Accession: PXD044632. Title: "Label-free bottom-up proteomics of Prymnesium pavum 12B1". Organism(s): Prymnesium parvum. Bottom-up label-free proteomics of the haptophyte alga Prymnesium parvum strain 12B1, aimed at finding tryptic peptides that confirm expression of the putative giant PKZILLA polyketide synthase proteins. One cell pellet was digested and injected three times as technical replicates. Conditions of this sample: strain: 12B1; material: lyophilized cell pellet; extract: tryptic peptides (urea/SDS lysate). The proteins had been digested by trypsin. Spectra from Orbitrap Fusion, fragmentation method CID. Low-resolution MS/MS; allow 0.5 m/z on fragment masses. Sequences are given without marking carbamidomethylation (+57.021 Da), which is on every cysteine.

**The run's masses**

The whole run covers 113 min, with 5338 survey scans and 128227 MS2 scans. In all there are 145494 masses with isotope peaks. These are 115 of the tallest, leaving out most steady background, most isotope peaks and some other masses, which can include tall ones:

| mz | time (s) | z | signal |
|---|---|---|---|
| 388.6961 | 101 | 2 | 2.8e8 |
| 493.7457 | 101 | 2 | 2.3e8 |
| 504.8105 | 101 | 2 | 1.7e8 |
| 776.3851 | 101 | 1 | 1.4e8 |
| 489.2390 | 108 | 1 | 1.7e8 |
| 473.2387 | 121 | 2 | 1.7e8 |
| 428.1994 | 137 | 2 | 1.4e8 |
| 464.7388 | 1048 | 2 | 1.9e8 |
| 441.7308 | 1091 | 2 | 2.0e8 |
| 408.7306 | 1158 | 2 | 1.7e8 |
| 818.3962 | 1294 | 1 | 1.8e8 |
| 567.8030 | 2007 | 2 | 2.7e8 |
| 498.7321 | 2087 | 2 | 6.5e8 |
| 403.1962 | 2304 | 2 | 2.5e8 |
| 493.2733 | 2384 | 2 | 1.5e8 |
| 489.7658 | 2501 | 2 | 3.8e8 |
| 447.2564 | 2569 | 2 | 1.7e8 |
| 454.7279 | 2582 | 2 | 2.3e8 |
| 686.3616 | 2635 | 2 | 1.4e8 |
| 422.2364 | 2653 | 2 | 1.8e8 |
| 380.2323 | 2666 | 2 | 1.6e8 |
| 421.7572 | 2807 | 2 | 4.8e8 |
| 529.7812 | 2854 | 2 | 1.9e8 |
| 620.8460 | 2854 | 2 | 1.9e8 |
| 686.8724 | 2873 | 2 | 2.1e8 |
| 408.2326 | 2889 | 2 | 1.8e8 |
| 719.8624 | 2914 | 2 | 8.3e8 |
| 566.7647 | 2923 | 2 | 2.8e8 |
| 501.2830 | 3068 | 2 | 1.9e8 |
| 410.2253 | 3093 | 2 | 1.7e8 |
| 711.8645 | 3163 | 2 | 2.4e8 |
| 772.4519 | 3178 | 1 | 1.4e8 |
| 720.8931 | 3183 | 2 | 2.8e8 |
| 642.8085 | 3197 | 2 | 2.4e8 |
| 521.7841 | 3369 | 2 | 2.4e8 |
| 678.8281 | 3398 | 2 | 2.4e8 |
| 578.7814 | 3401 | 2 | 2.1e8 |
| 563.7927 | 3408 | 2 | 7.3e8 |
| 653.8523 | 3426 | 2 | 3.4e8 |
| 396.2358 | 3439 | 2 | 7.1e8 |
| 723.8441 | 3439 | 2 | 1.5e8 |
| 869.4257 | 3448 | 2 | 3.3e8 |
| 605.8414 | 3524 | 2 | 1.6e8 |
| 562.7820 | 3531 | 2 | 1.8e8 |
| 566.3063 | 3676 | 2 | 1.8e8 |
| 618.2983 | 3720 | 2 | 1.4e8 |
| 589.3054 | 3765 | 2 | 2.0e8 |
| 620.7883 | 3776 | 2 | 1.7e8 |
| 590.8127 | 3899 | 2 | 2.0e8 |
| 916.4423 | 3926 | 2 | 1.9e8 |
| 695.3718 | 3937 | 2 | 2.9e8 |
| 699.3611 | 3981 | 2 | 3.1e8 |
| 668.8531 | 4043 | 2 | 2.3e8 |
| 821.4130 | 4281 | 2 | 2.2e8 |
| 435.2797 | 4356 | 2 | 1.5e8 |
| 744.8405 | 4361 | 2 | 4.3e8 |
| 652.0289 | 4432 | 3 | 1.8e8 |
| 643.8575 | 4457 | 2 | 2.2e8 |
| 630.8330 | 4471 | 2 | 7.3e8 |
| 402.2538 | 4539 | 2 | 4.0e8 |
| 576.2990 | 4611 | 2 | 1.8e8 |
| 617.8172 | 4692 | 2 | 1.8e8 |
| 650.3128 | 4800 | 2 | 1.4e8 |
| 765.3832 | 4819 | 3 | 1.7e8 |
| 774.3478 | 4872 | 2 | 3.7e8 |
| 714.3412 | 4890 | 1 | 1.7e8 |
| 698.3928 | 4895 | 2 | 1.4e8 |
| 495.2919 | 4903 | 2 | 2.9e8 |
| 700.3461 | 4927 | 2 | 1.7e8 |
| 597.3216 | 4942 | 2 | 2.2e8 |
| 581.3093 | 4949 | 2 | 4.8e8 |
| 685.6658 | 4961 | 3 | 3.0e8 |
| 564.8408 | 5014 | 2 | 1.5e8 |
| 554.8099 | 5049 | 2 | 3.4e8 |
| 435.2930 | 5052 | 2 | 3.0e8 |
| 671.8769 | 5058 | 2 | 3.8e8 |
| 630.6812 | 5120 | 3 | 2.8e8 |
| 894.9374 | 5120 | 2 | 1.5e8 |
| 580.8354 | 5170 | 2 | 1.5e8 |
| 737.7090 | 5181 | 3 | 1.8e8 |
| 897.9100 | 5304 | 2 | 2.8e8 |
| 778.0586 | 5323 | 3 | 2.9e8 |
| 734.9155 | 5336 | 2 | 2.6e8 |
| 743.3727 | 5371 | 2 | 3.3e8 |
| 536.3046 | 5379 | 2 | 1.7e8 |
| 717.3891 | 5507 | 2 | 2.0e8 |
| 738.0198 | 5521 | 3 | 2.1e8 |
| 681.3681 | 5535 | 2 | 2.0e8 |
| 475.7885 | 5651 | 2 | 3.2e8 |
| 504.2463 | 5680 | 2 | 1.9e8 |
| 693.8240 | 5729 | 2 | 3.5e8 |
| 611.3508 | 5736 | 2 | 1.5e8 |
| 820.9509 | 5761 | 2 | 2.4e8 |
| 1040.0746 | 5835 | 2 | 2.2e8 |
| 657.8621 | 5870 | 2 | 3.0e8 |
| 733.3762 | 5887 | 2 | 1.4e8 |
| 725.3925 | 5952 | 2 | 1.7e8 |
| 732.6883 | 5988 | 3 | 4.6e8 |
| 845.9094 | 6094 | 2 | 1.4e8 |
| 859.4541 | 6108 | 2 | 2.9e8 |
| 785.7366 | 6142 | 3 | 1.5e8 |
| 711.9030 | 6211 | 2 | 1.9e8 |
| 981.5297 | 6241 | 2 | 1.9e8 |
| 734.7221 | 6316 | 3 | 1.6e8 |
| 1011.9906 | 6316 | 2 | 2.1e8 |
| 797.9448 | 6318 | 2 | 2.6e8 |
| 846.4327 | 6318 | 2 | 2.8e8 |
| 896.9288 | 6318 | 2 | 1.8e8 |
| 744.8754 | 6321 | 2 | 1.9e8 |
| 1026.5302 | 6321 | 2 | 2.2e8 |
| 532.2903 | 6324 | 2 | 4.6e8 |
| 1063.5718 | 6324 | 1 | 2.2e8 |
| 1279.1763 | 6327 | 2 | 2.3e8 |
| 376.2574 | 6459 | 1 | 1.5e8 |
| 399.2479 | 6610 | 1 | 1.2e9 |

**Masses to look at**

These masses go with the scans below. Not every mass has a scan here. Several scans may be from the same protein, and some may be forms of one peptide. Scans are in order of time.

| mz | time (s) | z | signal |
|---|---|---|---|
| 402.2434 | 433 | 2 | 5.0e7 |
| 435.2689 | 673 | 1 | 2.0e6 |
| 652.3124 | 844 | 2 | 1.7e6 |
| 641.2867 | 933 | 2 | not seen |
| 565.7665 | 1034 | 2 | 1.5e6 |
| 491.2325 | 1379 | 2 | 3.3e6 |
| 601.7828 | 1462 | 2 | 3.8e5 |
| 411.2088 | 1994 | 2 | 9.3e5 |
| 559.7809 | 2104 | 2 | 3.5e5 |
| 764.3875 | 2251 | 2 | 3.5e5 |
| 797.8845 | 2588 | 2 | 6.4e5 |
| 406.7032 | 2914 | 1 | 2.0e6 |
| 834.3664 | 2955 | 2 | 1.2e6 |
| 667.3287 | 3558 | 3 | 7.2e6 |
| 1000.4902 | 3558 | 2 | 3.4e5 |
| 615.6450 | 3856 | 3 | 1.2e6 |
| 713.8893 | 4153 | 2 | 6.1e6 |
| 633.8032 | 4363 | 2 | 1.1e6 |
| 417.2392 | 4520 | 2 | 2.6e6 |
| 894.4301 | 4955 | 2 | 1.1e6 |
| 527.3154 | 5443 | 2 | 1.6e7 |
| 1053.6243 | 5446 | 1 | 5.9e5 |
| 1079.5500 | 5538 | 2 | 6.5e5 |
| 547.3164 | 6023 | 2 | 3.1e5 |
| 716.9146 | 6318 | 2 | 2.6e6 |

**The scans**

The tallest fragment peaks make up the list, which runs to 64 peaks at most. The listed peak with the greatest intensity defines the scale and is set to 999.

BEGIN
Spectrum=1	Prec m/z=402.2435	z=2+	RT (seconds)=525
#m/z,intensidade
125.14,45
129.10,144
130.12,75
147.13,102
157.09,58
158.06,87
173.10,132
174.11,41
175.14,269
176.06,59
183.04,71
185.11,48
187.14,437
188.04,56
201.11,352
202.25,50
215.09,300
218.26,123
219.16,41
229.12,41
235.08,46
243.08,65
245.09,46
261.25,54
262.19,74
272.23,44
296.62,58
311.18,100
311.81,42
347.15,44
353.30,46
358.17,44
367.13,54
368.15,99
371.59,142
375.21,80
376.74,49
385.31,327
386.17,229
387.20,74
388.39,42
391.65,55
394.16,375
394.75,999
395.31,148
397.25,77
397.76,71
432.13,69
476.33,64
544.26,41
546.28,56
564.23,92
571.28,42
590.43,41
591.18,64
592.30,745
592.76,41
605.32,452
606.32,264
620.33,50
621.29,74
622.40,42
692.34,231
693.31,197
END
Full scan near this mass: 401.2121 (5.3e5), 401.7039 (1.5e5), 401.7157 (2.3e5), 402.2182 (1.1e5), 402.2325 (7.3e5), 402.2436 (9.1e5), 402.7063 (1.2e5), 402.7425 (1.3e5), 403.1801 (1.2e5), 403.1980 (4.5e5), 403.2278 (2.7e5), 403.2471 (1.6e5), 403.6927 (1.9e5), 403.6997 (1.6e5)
Fragment assignments: no assignments
Candidate peptides: unidentified

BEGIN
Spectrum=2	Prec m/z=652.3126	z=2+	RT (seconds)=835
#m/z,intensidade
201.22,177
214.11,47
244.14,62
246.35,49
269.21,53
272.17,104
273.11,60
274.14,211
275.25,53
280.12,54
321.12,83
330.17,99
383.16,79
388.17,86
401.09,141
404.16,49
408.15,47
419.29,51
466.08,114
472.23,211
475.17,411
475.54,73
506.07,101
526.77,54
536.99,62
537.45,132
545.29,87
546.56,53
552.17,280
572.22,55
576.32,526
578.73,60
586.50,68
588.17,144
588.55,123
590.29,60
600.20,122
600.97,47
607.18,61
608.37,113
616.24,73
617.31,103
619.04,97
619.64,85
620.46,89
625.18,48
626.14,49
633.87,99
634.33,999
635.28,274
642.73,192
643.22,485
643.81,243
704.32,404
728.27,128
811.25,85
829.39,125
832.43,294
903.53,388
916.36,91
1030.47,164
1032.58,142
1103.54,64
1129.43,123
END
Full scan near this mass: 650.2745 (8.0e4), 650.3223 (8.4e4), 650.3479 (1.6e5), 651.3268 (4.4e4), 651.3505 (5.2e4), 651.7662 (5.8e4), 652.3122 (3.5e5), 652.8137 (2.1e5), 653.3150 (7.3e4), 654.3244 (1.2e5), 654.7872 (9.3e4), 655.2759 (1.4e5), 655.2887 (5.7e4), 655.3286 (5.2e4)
Fragment assignments: 201.22 = b2; 244.14 = a3; 272.17 = b3; 274.14 = y2; 383.16 = b4-18; 388.17 = y3; 401.09 = b4; 472.23 = b5; 475.17 = y4; 572.22 = a6; 576.32 = y5; 600.20 = b6; 643.22 = precursor-18^2; 704.32 = y6; 728.27 = b7; 811.25 = b8-18; 829.39 = b8; 832.43 = y7; 903.53 = y8; 916.36 = b9; 1030.47 = b10; 1032.58 = y9; 1103.54 = y10; 1129.43 = b11
Candidate peptides:
1. AEAEAQQTSNVR [0.99]
Source protein: EF-hand domain-containing protein (AB1Y20_010762, A0AB34ISF1)

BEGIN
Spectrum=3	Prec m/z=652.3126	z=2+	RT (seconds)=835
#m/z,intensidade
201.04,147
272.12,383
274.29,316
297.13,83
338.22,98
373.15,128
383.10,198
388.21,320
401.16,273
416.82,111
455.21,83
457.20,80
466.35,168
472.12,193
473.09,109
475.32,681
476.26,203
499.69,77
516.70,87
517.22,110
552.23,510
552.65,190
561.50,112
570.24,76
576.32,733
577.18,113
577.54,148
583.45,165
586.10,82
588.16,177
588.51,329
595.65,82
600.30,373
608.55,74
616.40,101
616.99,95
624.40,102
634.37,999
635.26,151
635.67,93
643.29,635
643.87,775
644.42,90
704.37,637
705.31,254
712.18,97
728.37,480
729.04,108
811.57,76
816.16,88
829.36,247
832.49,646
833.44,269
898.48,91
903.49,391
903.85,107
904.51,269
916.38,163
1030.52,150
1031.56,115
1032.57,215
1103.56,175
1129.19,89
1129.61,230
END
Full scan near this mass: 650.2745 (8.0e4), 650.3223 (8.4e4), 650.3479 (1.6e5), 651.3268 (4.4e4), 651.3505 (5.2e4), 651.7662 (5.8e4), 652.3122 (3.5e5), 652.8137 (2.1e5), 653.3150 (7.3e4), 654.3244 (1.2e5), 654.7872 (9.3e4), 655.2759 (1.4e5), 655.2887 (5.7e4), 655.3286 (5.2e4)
Same precursor as scan 2 and at about the same time. Recurring here: that scan's y3, y4, y5, y6, y7, y8, y9 and y10.
Fragment assignments: 201.04 = b2; 272.12 = b3; 274.29 = y2; 373.15 = a4; 383.10 = b4-18; 388.21 = y3; 401.16 = b4; 416.82 = y7^2; 472.12 = b5; 475.32 = y4; 476.26 = y4+i; 552.23 = y10^2; 576.32 = y5; 577.18 = y5+i; 600.30 = b6; 616.99 = y11^2; 643.29 = precursor-18^2; 704.37 = y6; 705.31 = y6+i; 728.37 = b7; 811.57 = b8-18; 829.36 = b8; 832.49 = y7; 833.44 = y7+i; 898.48 = b9-18; 903.49 = y8; 916.38 = b9; 1030.52 = b10; 1031.56 = b10+i; 1032.57 = y9; 1103.56 = y10; 1129.61 = b11
Candidate peptides:
1. AEAEAQQTSNVR [0.99]
Source protein: EF-hand domain-containing protein (AB1Y20_010762, A0AB34ISF1)

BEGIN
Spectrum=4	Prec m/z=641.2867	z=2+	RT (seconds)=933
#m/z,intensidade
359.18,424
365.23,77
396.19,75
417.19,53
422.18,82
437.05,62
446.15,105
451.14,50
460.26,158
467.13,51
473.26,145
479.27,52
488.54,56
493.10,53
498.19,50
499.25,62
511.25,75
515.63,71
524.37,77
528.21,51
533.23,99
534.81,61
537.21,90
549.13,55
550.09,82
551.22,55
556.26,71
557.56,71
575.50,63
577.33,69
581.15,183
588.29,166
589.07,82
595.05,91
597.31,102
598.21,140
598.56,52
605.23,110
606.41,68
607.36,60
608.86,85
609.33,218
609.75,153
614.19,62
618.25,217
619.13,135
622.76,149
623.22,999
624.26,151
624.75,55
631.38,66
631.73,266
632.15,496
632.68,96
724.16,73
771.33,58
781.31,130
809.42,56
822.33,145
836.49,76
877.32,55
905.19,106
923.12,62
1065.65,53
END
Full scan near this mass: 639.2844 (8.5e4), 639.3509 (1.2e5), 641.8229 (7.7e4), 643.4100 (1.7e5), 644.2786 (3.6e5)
Fragment assignments: 359.18 = y3; 446.15 = b5; 460.26 = y4; 499.25 = b6-18; 533.23 = y11^2; 598.21 = y12^2; 618.25 = y6; 632.15 = precursor-18^2; 822.33 = b9; 836.49 = y8
Candidate peptides:
1. SEAGTAM[Oxidation]SATPSR [0.99]
Source protein: Cell division cycle 5-like protein (AB1Y20_020707, A0AB34K070)

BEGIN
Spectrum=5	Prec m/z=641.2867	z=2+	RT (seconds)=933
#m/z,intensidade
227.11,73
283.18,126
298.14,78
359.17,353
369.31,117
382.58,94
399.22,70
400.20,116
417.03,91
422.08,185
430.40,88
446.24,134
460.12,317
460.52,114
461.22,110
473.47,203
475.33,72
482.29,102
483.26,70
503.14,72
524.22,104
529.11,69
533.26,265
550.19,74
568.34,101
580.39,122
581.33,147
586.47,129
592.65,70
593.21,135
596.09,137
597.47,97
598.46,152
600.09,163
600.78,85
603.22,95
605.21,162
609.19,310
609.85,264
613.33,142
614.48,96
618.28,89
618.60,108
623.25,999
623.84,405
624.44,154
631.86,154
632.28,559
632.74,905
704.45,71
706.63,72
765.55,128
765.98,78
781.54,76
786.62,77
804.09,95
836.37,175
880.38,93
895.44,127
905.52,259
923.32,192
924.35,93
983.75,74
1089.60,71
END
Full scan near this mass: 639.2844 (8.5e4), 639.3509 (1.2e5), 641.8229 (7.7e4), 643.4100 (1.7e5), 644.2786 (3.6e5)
The same precursor as scan 4 and at about the same time. Recurring here: that scan's b5, y3, y4, y6, y8 and y11^2.
Fragment assignments: 359.17 = y3; 446.24 = b5; 460.12 = y4; 533.26 = y11^2; 618.28 = y6; 632.74 = precursor-18^2; 836.37 = y8; 923.32 = b10; 924.35 = b10+i
Candidate peptides:
1. SEAGTAM[Oxidation]SATPSR [0.99]
Source protein: Cell division cycle 5-like protein (AB1Y20_020707, A0AB34K070)

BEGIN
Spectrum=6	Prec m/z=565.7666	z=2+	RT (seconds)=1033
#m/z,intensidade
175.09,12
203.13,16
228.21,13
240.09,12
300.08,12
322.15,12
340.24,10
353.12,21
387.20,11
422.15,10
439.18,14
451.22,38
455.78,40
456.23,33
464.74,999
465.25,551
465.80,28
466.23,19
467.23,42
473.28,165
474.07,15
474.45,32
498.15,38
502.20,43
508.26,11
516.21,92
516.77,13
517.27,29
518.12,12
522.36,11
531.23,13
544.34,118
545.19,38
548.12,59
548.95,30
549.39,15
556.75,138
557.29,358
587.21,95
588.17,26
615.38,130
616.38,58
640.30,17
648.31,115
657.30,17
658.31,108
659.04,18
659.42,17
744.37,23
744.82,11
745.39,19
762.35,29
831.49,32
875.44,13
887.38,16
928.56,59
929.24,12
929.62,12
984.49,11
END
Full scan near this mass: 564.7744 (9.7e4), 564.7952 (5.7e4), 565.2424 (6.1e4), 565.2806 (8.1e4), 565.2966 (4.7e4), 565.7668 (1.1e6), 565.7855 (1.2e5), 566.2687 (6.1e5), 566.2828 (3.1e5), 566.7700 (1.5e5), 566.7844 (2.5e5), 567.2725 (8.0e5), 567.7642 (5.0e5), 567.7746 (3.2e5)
Fragment assignments: 455.78 = y10-18^2; 456.23 = y5-17; 464.74 = y10^2; 473.28 = y5; 498.15 = b5-18; 516.21 = b5; 544.34 = y6; 545.19 = y6+i; 556.75 = precursor-18^2; 587.21 = b6; 588.17 = b6+i; 615.38 = y7; 616.38 = y7+i; 658.31 = b7; 744.37 = y8; 831.49 = y9; 928.56 = y10
Candidate peptides:
1. SDPSEAAPSAAK [0.99]
Source protein: Uncharacterized protein (AB1Y20_019102, A0AB34JRI4)

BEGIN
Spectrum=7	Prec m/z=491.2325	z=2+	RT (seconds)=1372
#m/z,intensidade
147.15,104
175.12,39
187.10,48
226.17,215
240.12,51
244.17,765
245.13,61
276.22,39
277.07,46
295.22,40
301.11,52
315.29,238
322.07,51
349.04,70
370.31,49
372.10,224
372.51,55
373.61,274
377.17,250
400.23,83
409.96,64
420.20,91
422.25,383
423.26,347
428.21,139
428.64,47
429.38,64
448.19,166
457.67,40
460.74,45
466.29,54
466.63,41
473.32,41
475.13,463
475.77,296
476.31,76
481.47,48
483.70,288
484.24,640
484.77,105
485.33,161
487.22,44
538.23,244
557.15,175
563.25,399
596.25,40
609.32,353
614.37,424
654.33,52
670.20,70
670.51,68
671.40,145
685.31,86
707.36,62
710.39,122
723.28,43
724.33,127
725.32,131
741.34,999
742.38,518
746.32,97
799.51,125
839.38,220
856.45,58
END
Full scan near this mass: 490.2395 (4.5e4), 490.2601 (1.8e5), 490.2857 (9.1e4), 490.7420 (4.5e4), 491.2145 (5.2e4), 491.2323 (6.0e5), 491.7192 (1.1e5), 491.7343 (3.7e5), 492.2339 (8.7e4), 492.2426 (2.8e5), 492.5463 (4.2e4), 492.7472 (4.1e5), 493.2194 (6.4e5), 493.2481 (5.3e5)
Fragment assignments: no assignments
Candidate peptides: no confident match

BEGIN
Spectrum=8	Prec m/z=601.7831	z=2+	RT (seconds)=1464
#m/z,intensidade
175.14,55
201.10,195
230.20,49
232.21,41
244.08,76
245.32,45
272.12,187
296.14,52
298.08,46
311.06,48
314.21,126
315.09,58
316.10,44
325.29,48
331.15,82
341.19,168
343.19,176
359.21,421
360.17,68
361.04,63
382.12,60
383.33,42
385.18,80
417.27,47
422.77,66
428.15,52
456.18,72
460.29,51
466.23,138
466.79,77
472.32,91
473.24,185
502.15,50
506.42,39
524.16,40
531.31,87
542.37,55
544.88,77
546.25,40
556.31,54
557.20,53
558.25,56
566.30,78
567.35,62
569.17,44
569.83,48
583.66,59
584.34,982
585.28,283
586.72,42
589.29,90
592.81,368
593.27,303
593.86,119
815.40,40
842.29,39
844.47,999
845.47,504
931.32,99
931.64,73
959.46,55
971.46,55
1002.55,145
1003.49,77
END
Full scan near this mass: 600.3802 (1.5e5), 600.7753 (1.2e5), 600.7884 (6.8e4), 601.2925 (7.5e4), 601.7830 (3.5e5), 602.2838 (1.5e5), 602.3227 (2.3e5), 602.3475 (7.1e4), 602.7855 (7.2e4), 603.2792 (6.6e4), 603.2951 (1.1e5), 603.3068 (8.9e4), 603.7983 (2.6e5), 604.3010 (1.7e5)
Fragment assignments: 175.14 = y1; 201.10 = b2; 232.21 = y2; 244.08 = a3; 272.12 = b3; 331.15 = a4; 341.19 = b4-18; 343.19 = y3-18; 359.21 = b4; 360.17 = b4+i; 422.77 = y8^2; 428.15 = a5; 456.18 = b5; 460.29 = y4; 466.23 = y9^2; 566.30 = y11^2; 589.29 = y5; 592.81 = precursor-18^2; 844.47 = y8; 845.47 = y8+i; 931.32 = y9; 971.46 = b10; 1002.55 = y10; 1003.49 = y10+i
Candidate peptides:
1. AEASPGTEVEGR [0.99]
Source protein: S1 motif domain-containing protein (AB1Y20_000210, A0AB34K8C1)

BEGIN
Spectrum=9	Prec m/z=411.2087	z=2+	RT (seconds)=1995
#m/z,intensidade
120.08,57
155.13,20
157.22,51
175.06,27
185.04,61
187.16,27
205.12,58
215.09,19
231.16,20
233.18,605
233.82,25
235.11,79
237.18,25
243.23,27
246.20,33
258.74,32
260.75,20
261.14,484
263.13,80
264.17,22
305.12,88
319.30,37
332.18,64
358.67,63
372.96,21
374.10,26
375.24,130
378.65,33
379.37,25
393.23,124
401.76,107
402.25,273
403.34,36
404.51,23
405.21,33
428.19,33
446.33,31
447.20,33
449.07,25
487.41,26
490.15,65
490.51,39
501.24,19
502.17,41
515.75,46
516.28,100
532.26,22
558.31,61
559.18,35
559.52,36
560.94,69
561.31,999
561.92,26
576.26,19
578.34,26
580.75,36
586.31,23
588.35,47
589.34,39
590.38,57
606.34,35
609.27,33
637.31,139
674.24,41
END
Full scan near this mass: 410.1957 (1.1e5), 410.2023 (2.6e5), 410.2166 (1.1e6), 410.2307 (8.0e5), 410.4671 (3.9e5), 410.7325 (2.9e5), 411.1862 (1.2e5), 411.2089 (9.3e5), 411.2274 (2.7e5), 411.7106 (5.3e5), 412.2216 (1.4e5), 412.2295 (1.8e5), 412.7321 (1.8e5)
Fragment assignments: 175.06 = y1; 233.18 = a2; 243.23 = b2-18; 246.20 = y2; 261.14 = b2; 332.18 = b3; 375.24 = y3; 402.25 = precursor-18^2; 447.20 = b4; 490.15 = y4; 558.31 = b5-18; 561.31 = y5; 576.26 = b5; 674.24 = y6
Candidate peptides:
1. FLADEAR [0.90]
Source protein: Calmodulin (AB1Y20_006388, A0AB34J2K8)

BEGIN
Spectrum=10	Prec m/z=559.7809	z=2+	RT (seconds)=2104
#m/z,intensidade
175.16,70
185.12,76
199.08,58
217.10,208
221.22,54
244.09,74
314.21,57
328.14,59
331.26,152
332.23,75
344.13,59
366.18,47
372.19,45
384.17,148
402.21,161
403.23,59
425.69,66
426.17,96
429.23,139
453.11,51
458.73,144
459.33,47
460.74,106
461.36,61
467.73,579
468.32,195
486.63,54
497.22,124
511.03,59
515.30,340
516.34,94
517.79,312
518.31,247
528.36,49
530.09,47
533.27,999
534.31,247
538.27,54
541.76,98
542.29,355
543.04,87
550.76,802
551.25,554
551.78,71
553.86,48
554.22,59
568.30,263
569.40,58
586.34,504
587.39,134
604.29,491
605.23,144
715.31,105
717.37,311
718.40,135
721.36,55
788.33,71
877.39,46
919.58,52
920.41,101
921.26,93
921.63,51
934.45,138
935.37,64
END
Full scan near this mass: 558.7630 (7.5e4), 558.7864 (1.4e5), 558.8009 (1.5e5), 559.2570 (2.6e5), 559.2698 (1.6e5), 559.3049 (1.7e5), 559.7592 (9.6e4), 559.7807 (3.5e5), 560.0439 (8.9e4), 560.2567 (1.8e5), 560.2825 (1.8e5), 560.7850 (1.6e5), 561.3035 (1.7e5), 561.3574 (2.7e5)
Fragment assignments: 175.16 = y1; 331.26 = b4; 384.17 = b5-18; 402.21 = b5; 403.23 = b5+i; 497.22 = b6-18; 515.30 = b6; 516.34 = b6+i; 533.27 = y4; 534.31 = y4+i; 550.76 = precursor-18^2; 568.30 = b7-18; 569.40 = b7-18+i; 586.34 = b7; 587.39 = b7+i; 604.29 = y5; 605.23 = y5+i; 717.37 = y6; 718.40 = y6+i; 788.33 = y7
Candidate peptides:
1. SAATALAPCTR [0.99]
Source protein: CBM20 domain-containing protein (AB1Y20_023261, A0AB34JE74)

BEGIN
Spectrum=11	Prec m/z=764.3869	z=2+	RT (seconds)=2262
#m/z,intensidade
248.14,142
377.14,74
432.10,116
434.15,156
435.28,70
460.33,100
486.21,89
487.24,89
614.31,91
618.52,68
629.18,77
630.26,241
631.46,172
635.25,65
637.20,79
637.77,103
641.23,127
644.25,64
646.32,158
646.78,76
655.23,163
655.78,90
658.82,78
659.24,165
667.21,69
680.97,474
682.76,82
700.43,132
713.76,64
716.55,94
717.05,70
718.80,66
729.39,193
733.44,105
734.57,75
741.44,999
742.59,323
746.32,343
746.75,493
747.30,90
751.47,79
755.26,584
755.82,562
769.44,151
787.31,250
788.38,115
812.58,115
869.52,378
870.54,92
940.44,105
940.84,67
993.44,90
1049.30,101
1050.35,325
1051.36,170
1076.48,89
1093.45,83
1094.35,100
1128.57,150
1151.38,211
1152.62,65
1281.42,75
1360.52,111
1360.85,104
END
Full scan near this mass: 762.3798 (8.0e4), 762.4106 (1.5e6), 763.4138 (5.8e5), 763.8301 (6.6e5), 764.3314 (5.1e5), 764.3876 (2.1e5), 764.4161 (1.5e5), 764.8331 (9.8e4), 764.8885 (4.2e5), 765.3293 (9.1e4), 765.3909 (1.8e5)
Fragment assignments: 641.23 = b8-18; 659.24 = b8; 741.44 = y7; 742.59 = y7+i; 755.26 = precursor-18^2; 787.31 = b10; 788.38 = b10+i; 812.58 = y8; 869.52 = y9; 870.54 = y9+i; 940.44 = y10; 1128.57 = y12
Candidate peptides:
1. SPGSASTAGAPPATISR [0.90]
Source protein: CBM20 domain-containing protein (AB1Y20_023261, A0AB34JE74)

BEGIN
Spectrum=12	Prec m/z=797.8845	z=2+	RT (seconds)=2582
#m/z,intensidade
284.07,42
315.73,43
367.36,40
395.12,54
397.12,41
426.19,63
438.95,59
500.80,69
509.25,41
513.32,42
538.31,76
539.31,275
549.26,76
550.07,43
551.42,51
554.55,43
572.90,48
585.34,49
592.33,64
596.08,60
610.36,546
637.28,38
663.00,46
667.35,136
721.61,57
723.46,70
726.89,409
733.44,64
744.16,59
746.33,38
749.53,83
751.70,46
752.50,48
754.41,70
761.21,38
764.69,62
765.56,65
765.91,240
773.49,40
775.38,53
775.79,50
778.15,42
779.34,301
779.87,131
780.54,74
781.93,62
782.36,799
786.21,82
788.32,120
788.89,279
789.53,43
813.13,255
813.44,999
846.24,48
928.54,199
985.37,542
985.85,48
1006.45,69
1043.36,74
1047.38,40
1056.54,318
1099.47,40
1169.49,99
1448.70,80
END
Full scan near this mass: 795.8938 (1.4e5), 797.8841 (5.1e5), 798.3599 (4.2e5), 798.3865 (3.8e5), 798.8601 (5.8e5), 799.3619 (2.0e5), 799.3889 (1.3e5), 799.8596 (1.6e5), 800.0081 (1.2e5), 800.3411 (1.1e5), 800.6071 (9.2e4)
Fragment assignments: 426.19 = b5; 539.31 = b6; 585.34 = y12^2; 592.33 = b7-18; 610.36 = b7; 667.35 = b8; 726.89 = y15^2; 754.41 = a9; 782.36 = b9; 788.89 = precursor-18^2; 813.44 = y8; 928.54 = y9; 985.37 = y10; 1047.38 = b12; 1056.54 = y11; 1169.49 = y12; 1448.70 = b16
Candidate peptides:
1. AAPDALAGDPPAENSAK [0.99]
Source protein: Calmodulin (AB1Y20_006388, A0AB34J2K8)

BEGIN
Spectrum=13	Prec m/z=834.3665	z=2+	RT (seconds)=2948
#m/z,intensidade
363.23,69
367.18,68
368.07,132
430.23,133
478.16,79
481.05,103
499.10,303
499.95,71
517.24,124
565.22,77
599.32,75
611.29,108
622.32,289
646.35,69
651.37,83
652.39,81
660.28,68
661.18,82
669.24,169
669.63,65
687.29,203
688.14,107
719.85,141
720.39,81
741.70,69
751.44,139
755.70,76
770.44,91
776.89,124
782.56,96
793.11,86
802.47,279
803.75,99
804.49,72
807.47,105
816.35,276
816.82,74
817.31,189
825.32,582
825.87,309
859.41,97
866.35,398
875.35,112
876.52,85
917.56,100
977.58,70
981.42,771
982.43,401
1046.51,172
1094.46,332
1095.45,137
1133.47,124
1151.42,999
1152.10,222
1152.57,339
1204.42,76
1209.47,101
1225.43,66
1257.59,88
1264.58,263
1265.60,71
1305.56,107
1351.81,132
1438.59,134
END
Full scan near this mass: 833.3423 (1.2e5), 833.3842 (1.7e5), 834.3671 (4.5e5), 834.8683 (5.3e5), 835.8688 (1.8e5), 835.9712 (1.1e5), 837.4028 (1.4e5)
Fragment assignments: 363.23 = y3; 478.16 = y4; 517.24 = b6; 565.22 = y5; 622.32 = y6; 687.29 = b8; 688.14 = b8+i; 719.85 = y14^2; 751.44 = y7; 802.47 = b9; 825.32 = precursor-18^2; 866.35 = y8; 917.56 = b10; 981.42 = y9; 982.43 = y9+i; 1046.51 = b11; 1094.46 = y10; 1095.45 = y10+i; 1133.47 = y11-18; 1151.42 = y11; 1264.58 = y12; 1265.60 = y12+i; 1305.56 = b14; 1438.59 = y14
Candidate peptides:
1. ASASSLGLDDEGSDSTR [0.99]
Source protein: Cell division cycle 5-like protein (AB1Y20_020707, A0AB34K070)

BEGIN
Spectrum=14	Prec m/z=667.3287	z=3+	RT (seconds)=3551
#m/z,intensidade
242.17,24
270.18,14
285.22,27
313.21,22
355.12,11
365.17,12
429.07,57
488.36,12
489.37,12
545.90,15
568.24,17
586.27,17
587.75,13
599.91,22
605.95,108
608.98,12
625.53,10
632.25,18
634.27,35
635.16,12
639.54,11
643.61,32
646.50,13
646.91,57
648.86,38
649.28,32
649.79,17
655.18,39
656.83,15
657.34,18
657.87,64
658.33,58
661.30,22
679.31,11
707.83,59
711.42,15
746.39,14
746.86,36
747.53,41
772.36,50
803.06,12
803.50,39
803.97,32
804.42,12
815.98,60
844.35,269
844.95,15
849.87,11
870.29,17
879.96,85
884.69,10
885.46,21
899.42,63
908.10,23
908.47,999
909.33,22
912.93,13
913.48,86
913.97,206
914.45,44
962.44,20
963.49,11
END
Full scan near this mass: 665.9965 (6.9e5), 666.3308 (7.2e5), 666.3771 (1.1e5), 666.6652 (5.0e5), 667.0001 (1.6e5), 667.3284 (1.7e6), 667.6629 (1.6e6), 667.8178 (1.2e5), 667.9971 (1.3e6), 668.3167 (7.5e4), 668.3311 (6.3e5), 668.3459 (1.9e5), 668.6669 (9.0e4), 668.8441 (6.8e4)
Fragment assignments: 242.17 = b3; 313.21 = b4; 605.95 = y17^3; 707.83 = y12^2; 772.36 = y13^2; 815.98 = y14^2; 844.35 = y15^2; 879.96 = y16^2; 908.47 = y17^2
Candidate peptides:
1. AIGAGSEGAQTQLQEQFHK [0.90]
Source protein: Proteasome alpha-type subunits domain-containing protein (AB1Y20_022179, A0AB34JFF4)

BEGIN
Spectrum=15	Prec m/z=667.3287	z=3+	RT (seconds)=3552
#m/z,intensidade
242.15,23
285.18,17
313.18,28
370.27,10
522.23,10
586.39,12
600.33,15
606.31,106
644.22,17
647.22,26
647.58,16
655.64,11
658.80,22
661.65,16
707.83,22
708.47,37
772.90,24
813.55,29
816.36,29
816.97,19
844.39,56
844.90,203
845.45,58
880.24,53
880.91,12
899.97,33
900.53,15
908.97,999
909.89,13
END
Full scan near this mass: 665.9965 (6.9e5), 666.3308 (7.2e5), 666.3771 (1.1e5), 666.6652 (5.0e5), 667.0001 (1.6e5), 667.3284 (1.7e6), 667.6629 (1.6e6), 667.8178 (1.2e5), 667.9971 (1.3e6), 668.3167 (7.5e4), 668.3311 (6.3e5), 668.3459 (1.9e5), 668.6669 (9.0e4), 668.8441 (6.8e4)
Same precursor as scan 14 and at about the same time. Recurring here: scan 14's b3, b4, y12^2, y16^2 and y17^3.
Fragment assignments: 242.15 = b3; 313.18 = b4; 606.31 = y17^3; 707.83 = y12^2; 816.36 = y6; 844.90 = y15^2; 880.24 = y16^2
Candidate peptides:
1. AIGAGSEGAQTQLQEQFHK [0.90]
Source protein: Proteasome alpha-type subunits domain-containing protein (AB1Y20_022179, A0AB34JFF4)

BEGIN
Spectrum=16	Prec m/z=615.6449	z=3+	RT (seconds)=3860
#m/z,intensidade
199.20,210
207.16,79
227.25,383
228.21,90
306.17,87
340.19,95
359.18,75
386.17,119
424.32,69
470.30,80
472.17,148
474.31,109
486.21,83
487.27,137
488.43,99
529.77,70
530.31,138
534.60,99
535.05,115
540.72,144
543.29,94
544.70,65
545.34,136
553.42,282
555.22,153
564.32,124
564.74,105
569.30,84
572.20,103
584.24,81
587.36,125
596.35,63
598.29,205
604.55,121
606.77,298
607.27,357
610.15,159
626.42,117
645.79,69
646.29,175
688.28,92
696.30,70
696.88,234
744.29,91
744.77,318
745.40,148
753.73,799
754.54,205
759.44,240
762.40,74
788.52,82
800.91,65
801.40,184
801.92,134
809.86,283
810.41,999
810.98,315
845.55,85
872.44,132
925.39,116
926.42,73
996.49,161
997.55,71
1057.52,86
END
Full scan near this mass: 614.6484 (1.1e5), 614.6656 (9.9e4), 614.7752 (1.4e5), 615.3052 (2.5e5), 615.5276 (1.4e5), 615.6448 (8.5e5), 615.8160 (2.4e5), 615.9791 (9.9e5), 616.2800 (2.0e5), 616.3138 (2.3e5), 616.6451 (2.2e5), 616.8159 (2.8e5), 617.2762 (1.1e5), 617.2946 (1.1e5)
Fragment assignments: 199.20 = a2; 227.25 = b2; 306.17 = y2; 340.19 = b3; 359.18 = y3-18; 424.32 = b7^2; 529.77 = b9-18^2; 555.22 = b5 or y10-18^2; 564.32 = y10^2; 587.36 = b10^2; 646.29 = y11^2; 696.30 = y12^2; 753.73 = y13^2; 800.91 = y14-18^2; 809.86 = y14^2
Candidate peptides:
1. LLINTYEQTPSHAAMR [0.90]
Source protein: Cell division cycle 5-like protein (AB1Y20_020707, A0AB34K070)

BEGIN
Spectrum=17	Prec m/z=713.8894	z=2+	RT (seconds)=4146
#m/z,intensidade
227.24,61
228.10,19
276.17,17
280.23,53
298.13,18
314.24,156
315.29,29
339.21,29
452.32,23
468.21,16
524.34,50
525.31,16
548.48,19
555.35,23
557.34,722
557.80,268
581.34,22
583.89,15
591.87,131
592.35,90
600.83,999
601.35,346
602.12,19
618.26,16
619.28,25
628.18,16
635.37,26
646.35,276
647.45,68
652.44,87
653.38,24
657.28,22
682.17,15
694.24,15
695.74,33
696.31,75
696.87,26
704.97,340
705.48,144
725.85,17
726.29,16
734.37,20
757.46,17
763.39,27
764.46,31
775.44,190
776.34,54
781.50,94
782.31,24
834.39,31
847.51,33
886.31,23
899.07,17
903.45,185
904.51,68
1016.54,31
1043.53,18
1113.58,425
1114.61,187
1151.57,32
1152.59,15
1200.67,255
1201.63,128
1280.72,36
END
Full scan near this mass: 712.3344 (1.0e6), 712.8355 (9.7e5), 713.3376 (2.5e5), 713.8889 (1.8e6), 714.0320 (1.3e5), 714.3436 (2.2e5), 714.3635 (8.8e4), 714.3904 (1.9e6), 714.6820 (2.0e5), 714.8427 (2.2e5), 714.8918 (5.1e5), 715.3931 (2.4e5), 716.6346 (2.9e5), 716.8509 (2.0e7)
Fragment assignments: 227.24 = b2; 276.17 = y2; 314.24 = b3; 452.32 = y8^2; 524.34 = b5; 525.31 = b5+i; 557.34 = y10^2; 591.87 = y11-18^2; 600.83 = y11^2; 635.37 = b6-17; 646.35 = y6; 647.45 = y6+i; 652.44 = b6; 653.38 = b6+i; 704.97 = precursor-18^2; 763.39 = b7-18; 764.46 = b7-17; 775.44 = y7; 776.34 = y7+i; 781.50 = b7; 782.31 = b7+i; 903.45 = y8; 904.51 = y8+i; 1016.54 = y9; 1113.58 = y10; 1114.61 = y10+i; 1151.57 = b11; 1152.59 = b11+i; 1200.67 = y11; 1201.63 = y11+i; 1280.72 = b12
Candidate peptides:
1. LLSPLQEPSSVEK [0.99]
Source protein: Proteasome alpha-type subunits domain-containing protein (AB1Y20_022179, A0AB34JFF4)

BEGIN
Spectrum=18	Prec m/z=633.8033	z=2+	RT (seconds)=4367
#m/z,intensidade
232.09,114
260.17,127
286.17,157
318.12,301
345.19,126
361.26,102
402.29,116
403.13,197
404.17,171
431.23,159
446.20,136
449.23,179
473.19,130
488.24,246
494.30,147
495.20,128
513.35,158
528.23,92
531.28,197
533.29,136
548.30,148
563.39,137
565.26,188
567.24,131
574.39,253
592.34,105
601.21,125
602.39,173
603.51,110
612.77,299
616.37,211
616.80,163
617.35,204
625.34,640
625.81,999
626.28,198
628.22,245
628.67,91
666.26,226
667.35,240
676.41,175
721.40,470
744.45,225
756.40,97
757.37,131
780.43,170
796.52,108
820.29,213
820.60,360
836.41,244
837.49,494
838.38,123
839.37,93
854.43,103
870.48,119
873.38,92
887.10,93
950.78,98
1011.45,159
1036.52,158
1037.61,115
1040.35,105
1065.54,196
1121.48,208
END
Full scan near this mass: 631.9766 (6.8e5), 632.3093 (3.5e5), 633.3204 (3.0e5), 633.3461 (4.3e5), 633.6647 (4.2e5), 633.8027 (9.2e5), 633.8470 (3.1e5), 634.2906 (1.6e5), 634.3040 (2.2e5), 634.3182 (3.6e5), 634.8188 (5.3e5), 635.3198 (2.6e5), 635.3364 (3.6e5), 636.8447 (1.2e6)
Fragment assignments: 260.17 = y2-18; 318.12 = b3; 403.13 = a4; 431.23 = b4; 488.24 = b5; 494.30 = y4; 565.26 = y5; 601.21 = b6; 666.26 = y6; 836.41 = y8
Candidate peptides:
1. MADLGLTASEMK [0.90]
Source protein: EF-hand domain-containing protein (AB1Y20_010762, A0AB34ISF1)

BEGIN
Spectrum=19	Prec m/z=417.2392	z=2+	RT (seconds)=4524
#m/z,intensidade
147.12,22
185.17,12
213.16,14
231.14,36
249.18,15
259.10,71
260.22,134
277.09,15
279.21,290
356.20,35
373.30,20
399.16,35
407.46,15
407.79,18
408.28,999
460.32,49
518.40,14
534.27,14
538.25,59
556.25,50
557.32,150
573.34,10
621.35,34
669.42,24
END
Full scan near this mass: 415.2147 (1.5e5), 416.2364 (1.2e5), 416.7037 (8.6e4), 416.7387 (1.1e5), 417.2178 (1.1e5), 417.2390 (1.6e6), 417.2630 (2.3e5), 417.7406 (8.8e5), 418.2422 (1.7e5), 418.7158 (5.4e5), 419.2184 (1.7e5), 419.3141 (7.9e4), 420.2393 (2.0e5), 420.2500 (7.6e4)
Fragment assignments: 147.12 = y1; 259.10 = b2-18; 260.22 = y2; 277.09 = b2; 279.21 = y5^2; 356.20 = b3-18; 373.30 = y3; 408.28 = precursor-18^2; 460.32 = y4; 556.25 = b5-18; 557.32 = y5; 669.42 = b6-18
Candidate peptides:
1. EFPSILK [0.99]
Source protein: EF-hand domain-containing protein (AB1Y20_010762, A0AB34ISF1)

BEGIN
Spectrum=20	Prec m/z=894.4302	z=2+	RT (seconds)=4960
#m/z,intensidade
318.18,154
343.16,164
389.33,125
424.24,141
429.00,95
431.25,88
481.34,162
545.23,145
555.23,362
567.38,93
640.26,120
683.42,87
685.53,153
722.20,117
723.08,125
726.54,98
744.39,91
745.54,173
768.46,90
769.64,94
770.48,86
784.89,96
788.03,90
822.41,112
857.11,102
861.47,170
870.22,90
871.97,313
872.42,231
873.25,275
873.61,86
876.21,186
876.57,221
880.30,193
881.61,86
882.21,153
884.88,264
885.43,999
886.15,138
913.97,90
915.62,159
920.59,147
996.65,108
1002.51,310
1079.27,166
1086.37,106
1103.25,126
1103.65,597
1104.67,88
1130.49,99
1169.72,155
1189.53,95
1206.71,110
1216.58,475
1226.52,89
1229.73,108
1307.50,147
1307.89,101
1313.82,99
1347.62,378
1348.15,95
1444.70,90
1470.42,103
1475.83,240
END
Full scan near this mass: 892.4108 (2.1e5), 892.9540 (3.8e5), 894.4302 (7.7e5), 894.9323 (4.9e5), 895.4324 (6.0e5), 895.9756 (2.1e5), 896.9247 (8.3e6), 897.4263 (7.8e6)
Fragment assignments: 318.18 = y3; 424.24 = b4-17; 481.34 = y4; 555.23 = b5-17; 685.53 = b6; 745.54 = y6; 768.46 = b7-18; 885.43 = precursor-18^2; 915.62 = b8; 1002.51 = y8; 1103.65 = y9; 1104.67 = y9+i; 1189.53 = b10-17; 1206.71 = b10; 1216.58 = y10; 1307.89 = b11; 1347.62 = y11; 1475.83 = y12
Candidate peptides:
1. QAIQMLTEQYTYNGK [0.99]
Source protein: EF-hand domain-containing protein (AB1Y20_010762, A0AB34ISF1)

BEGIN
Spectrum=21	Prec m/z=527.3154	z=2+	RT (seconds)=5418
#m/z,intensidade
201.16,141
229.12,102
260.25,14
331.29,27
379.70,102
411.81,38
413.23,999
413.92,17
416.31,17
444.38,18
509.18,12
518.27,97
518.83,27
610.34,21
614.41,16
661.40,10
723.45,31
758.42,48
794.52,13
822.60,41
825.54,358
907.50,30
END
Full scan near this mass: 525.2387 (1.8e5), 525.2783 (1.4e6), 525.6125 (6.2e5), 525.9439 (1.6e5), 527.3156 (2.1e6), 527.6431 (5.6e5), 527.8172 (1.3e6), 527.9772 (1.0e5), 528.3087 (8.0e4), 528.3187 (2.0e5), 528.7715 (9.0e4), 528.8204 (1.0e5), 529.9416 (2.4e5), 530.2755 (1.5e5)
Fragment assignments: 201.16 = a2; 229.12 = b2; 260.25 = y2; 331.29 = y3; 413.23 = y8^2; 444.38 = y4; 518.27 = precursor-18^2; 610.34 = b6; 723.45 = b7; 794.52 = b8; 825.54 = y8; 907.50 = b9
Candidate peptides:
1. DLPNGILALK [0.99]
Source protein: Light harvesting protein (AB1Y20_006543, A0AB34J0Z7)

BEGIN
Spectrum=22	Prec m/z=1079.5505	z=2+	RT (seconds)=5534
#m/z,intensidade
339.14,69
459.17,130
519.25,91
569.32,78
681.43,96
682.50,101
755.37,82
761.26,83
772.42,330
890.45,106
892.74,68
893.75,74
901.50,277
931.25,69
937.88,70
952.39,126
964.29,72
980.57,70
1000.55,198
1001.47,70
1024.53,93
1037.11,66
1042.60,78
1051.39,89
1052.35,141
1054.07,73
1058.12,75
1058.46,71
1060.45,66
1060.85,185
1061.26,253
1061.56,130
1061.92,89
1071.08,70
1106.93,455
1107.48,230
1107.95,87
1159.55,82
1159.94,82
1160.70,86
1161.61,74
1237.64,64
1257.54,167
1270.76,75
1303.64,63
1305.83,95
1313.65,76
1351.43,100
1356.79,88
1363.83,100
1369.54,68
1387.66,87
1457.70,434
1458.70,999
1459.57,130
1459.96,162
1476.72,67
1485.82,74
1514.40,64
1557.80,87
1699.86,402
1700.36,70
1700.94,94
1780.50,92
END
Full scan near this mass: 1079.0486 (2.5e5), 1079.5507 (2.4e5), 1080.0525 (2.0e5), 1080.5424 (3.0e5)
Fragment assignments: no assignments
Candidate peptides: unassigned

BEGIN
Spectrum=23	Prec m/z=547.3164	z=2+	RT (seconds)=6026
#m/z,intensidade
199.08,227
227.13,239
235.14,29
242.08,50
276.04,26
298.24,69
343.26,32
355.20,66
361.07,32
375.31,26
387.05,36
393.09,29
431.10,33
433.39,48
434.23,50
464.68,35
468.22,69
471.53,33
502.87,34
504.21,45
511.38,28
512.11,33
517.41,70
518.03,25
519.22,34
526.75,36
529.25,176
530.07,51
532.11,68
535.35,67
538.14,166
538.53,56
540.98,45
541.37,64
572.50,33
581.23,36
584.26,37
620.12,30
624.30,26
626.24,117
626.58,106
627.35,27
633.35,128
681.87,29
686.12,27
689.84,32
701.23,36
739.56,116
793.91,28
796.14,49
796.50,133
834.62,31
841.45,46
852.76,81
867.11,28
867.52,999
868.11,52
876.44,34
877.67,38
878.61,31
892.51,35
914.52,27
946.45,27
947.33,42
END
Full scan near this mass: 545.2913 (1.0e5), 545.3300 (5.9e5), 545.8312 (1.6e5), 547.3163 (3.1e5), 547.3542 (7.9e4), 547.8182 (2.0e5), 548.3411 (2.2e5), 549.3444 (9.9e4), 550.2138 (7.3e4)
Fragment assignments: 199.08 = a2; 227.13 = b2; 298.24 = b3; 538.14 = precursor-18^2; 633.35 = y5; 796.50 = y6; 867.52 = y7
Candidate peptides:
1. LLAYEMLLK [0.90]
Source protein: CBM20 domain-containing protein (AB1Y20_023261, A0AB34JE74)

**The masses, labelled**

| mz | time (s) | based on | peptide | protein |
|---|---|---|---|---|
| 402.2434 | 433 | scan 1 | not assigned | - |
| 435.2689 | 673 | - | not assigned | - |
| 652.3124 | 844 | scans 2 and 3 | AEAEAQQTSNVR | EF-hand domain-containing protein (A0AB34ISF1) |
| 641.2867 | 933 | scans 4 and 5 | SEAGTAM[Oxidation]SATPSR | Cell division cycle 5-like protein (A0AB34K070) |
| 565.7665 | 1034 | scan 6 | SDPSEAAPSAAK | Uncharacterized protein (A0AB34JRI4) |
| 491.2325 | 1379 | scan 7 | not assigned | - |
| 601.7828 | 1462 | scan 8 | AEASPGTEVEGR | S1 motif domain-containing protein (A0AB34K8C1) |
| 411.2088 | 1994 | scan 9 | FLADEAR | Calmodulin (A0AB34J2K8) |
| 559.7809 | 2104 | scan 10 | SAATALAPCTR | CBM20 domain-containing protein (A0AB34JE74) |
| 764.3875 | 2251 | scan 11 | SPGSASTAGAPPATISR | CBM20 domain-containing protein (A0AB34JE74) |
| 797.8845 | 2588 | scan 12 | AAPDALAGDPPAENSAK | Calmodulin (A0AB34J2K8) |
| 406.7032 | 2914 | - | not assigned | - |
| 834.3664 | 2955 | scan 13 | ASASSLGLDDEGSDSTR | Cell division cycle 5-like protein (A0AB34K070) |
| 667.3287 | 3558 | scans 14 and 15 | AIGAGSEGAQTQLQEQFHK | Proteasome alpha-type subunits domain-containing protein (A0AB34JFF4) |
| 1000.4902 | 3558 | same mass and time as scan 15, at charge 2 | AIGAGSEGAQTQLQEQFHK | Proteasome alpha-type subunits domain-containing protein (A0AB34JFF4) |
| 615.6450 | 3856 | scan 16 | LLINTYEQTPSHAAMR | Cell division cycle 5-like protein (A0AB34K070) |
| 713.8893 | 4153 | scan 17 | LLSPLQEPSSVEK | Proteasome alpha-type subunits domain-containing protein (A0AB34JFF4) |
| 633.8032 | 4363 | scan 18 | MADLGLTASEMK | EF-hand domain-containing protein (A0AB34ISF1) |
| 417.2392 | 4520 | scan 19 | EFPSILK | EF-hand domain-containing protein (A0AB34ISF1) |
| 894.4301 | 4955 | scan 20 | QAIQMLTEQYTYNGK | EF-hand domain-containing protein (A0AB34ISF1) |
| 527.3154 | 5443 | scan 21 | DLPNGILALK | Light harvesting protein (A0AB34J0Z7) |
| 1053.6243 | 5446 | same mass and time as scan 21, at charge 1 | DLPNGILALK | Light harvesting protein (A0AB34J0Z7) |
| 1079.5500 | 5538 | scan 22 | not assigned | - |
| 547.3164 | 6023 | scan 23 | LLAYEMLLK | CBM20 domain-containing protein (A0AB34JE74) |
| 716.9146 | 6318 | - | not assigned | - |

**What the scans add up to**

- Scans 2, 3, 18, 19 and 20: 4 peptides of EF-hand domain-containing protein (AB1Y20_010762, A0AB34ISF1). These scans cover residues 14-20, 50-61, 98-109 and 340-354 of its 432 residues.
- Scans 4, 5, 13 and 16: 3 peptides of Cell division cycle 5-like protein (AB1Y20_020707, A0AB34K070). These scans cover residues 320-352 and 441-453 of its 788 residues.
- Scans 9 and 12: 2 peptides of Calmodulin (AB1Y20_006388, A0AB34J2K8). These scans cover residues 160-166 and 196-212 of its 390 residues.
- Scans 10, 11 and 23: 3 peptides of CBM20 domain-containing protein (AB1Y20_023261, A0AB34JE74). These scans cover residues 172-188, 503-511 and 694-704 of its 1026 residues.
- Scans 14, 15 and 17: 2 peptides of Proteasome alpha-type subunits domain-containing protein (AB1Y20_022179, A0AB34JFF4). These scans cover residues 54-66 and 168-186 of its 205 residues.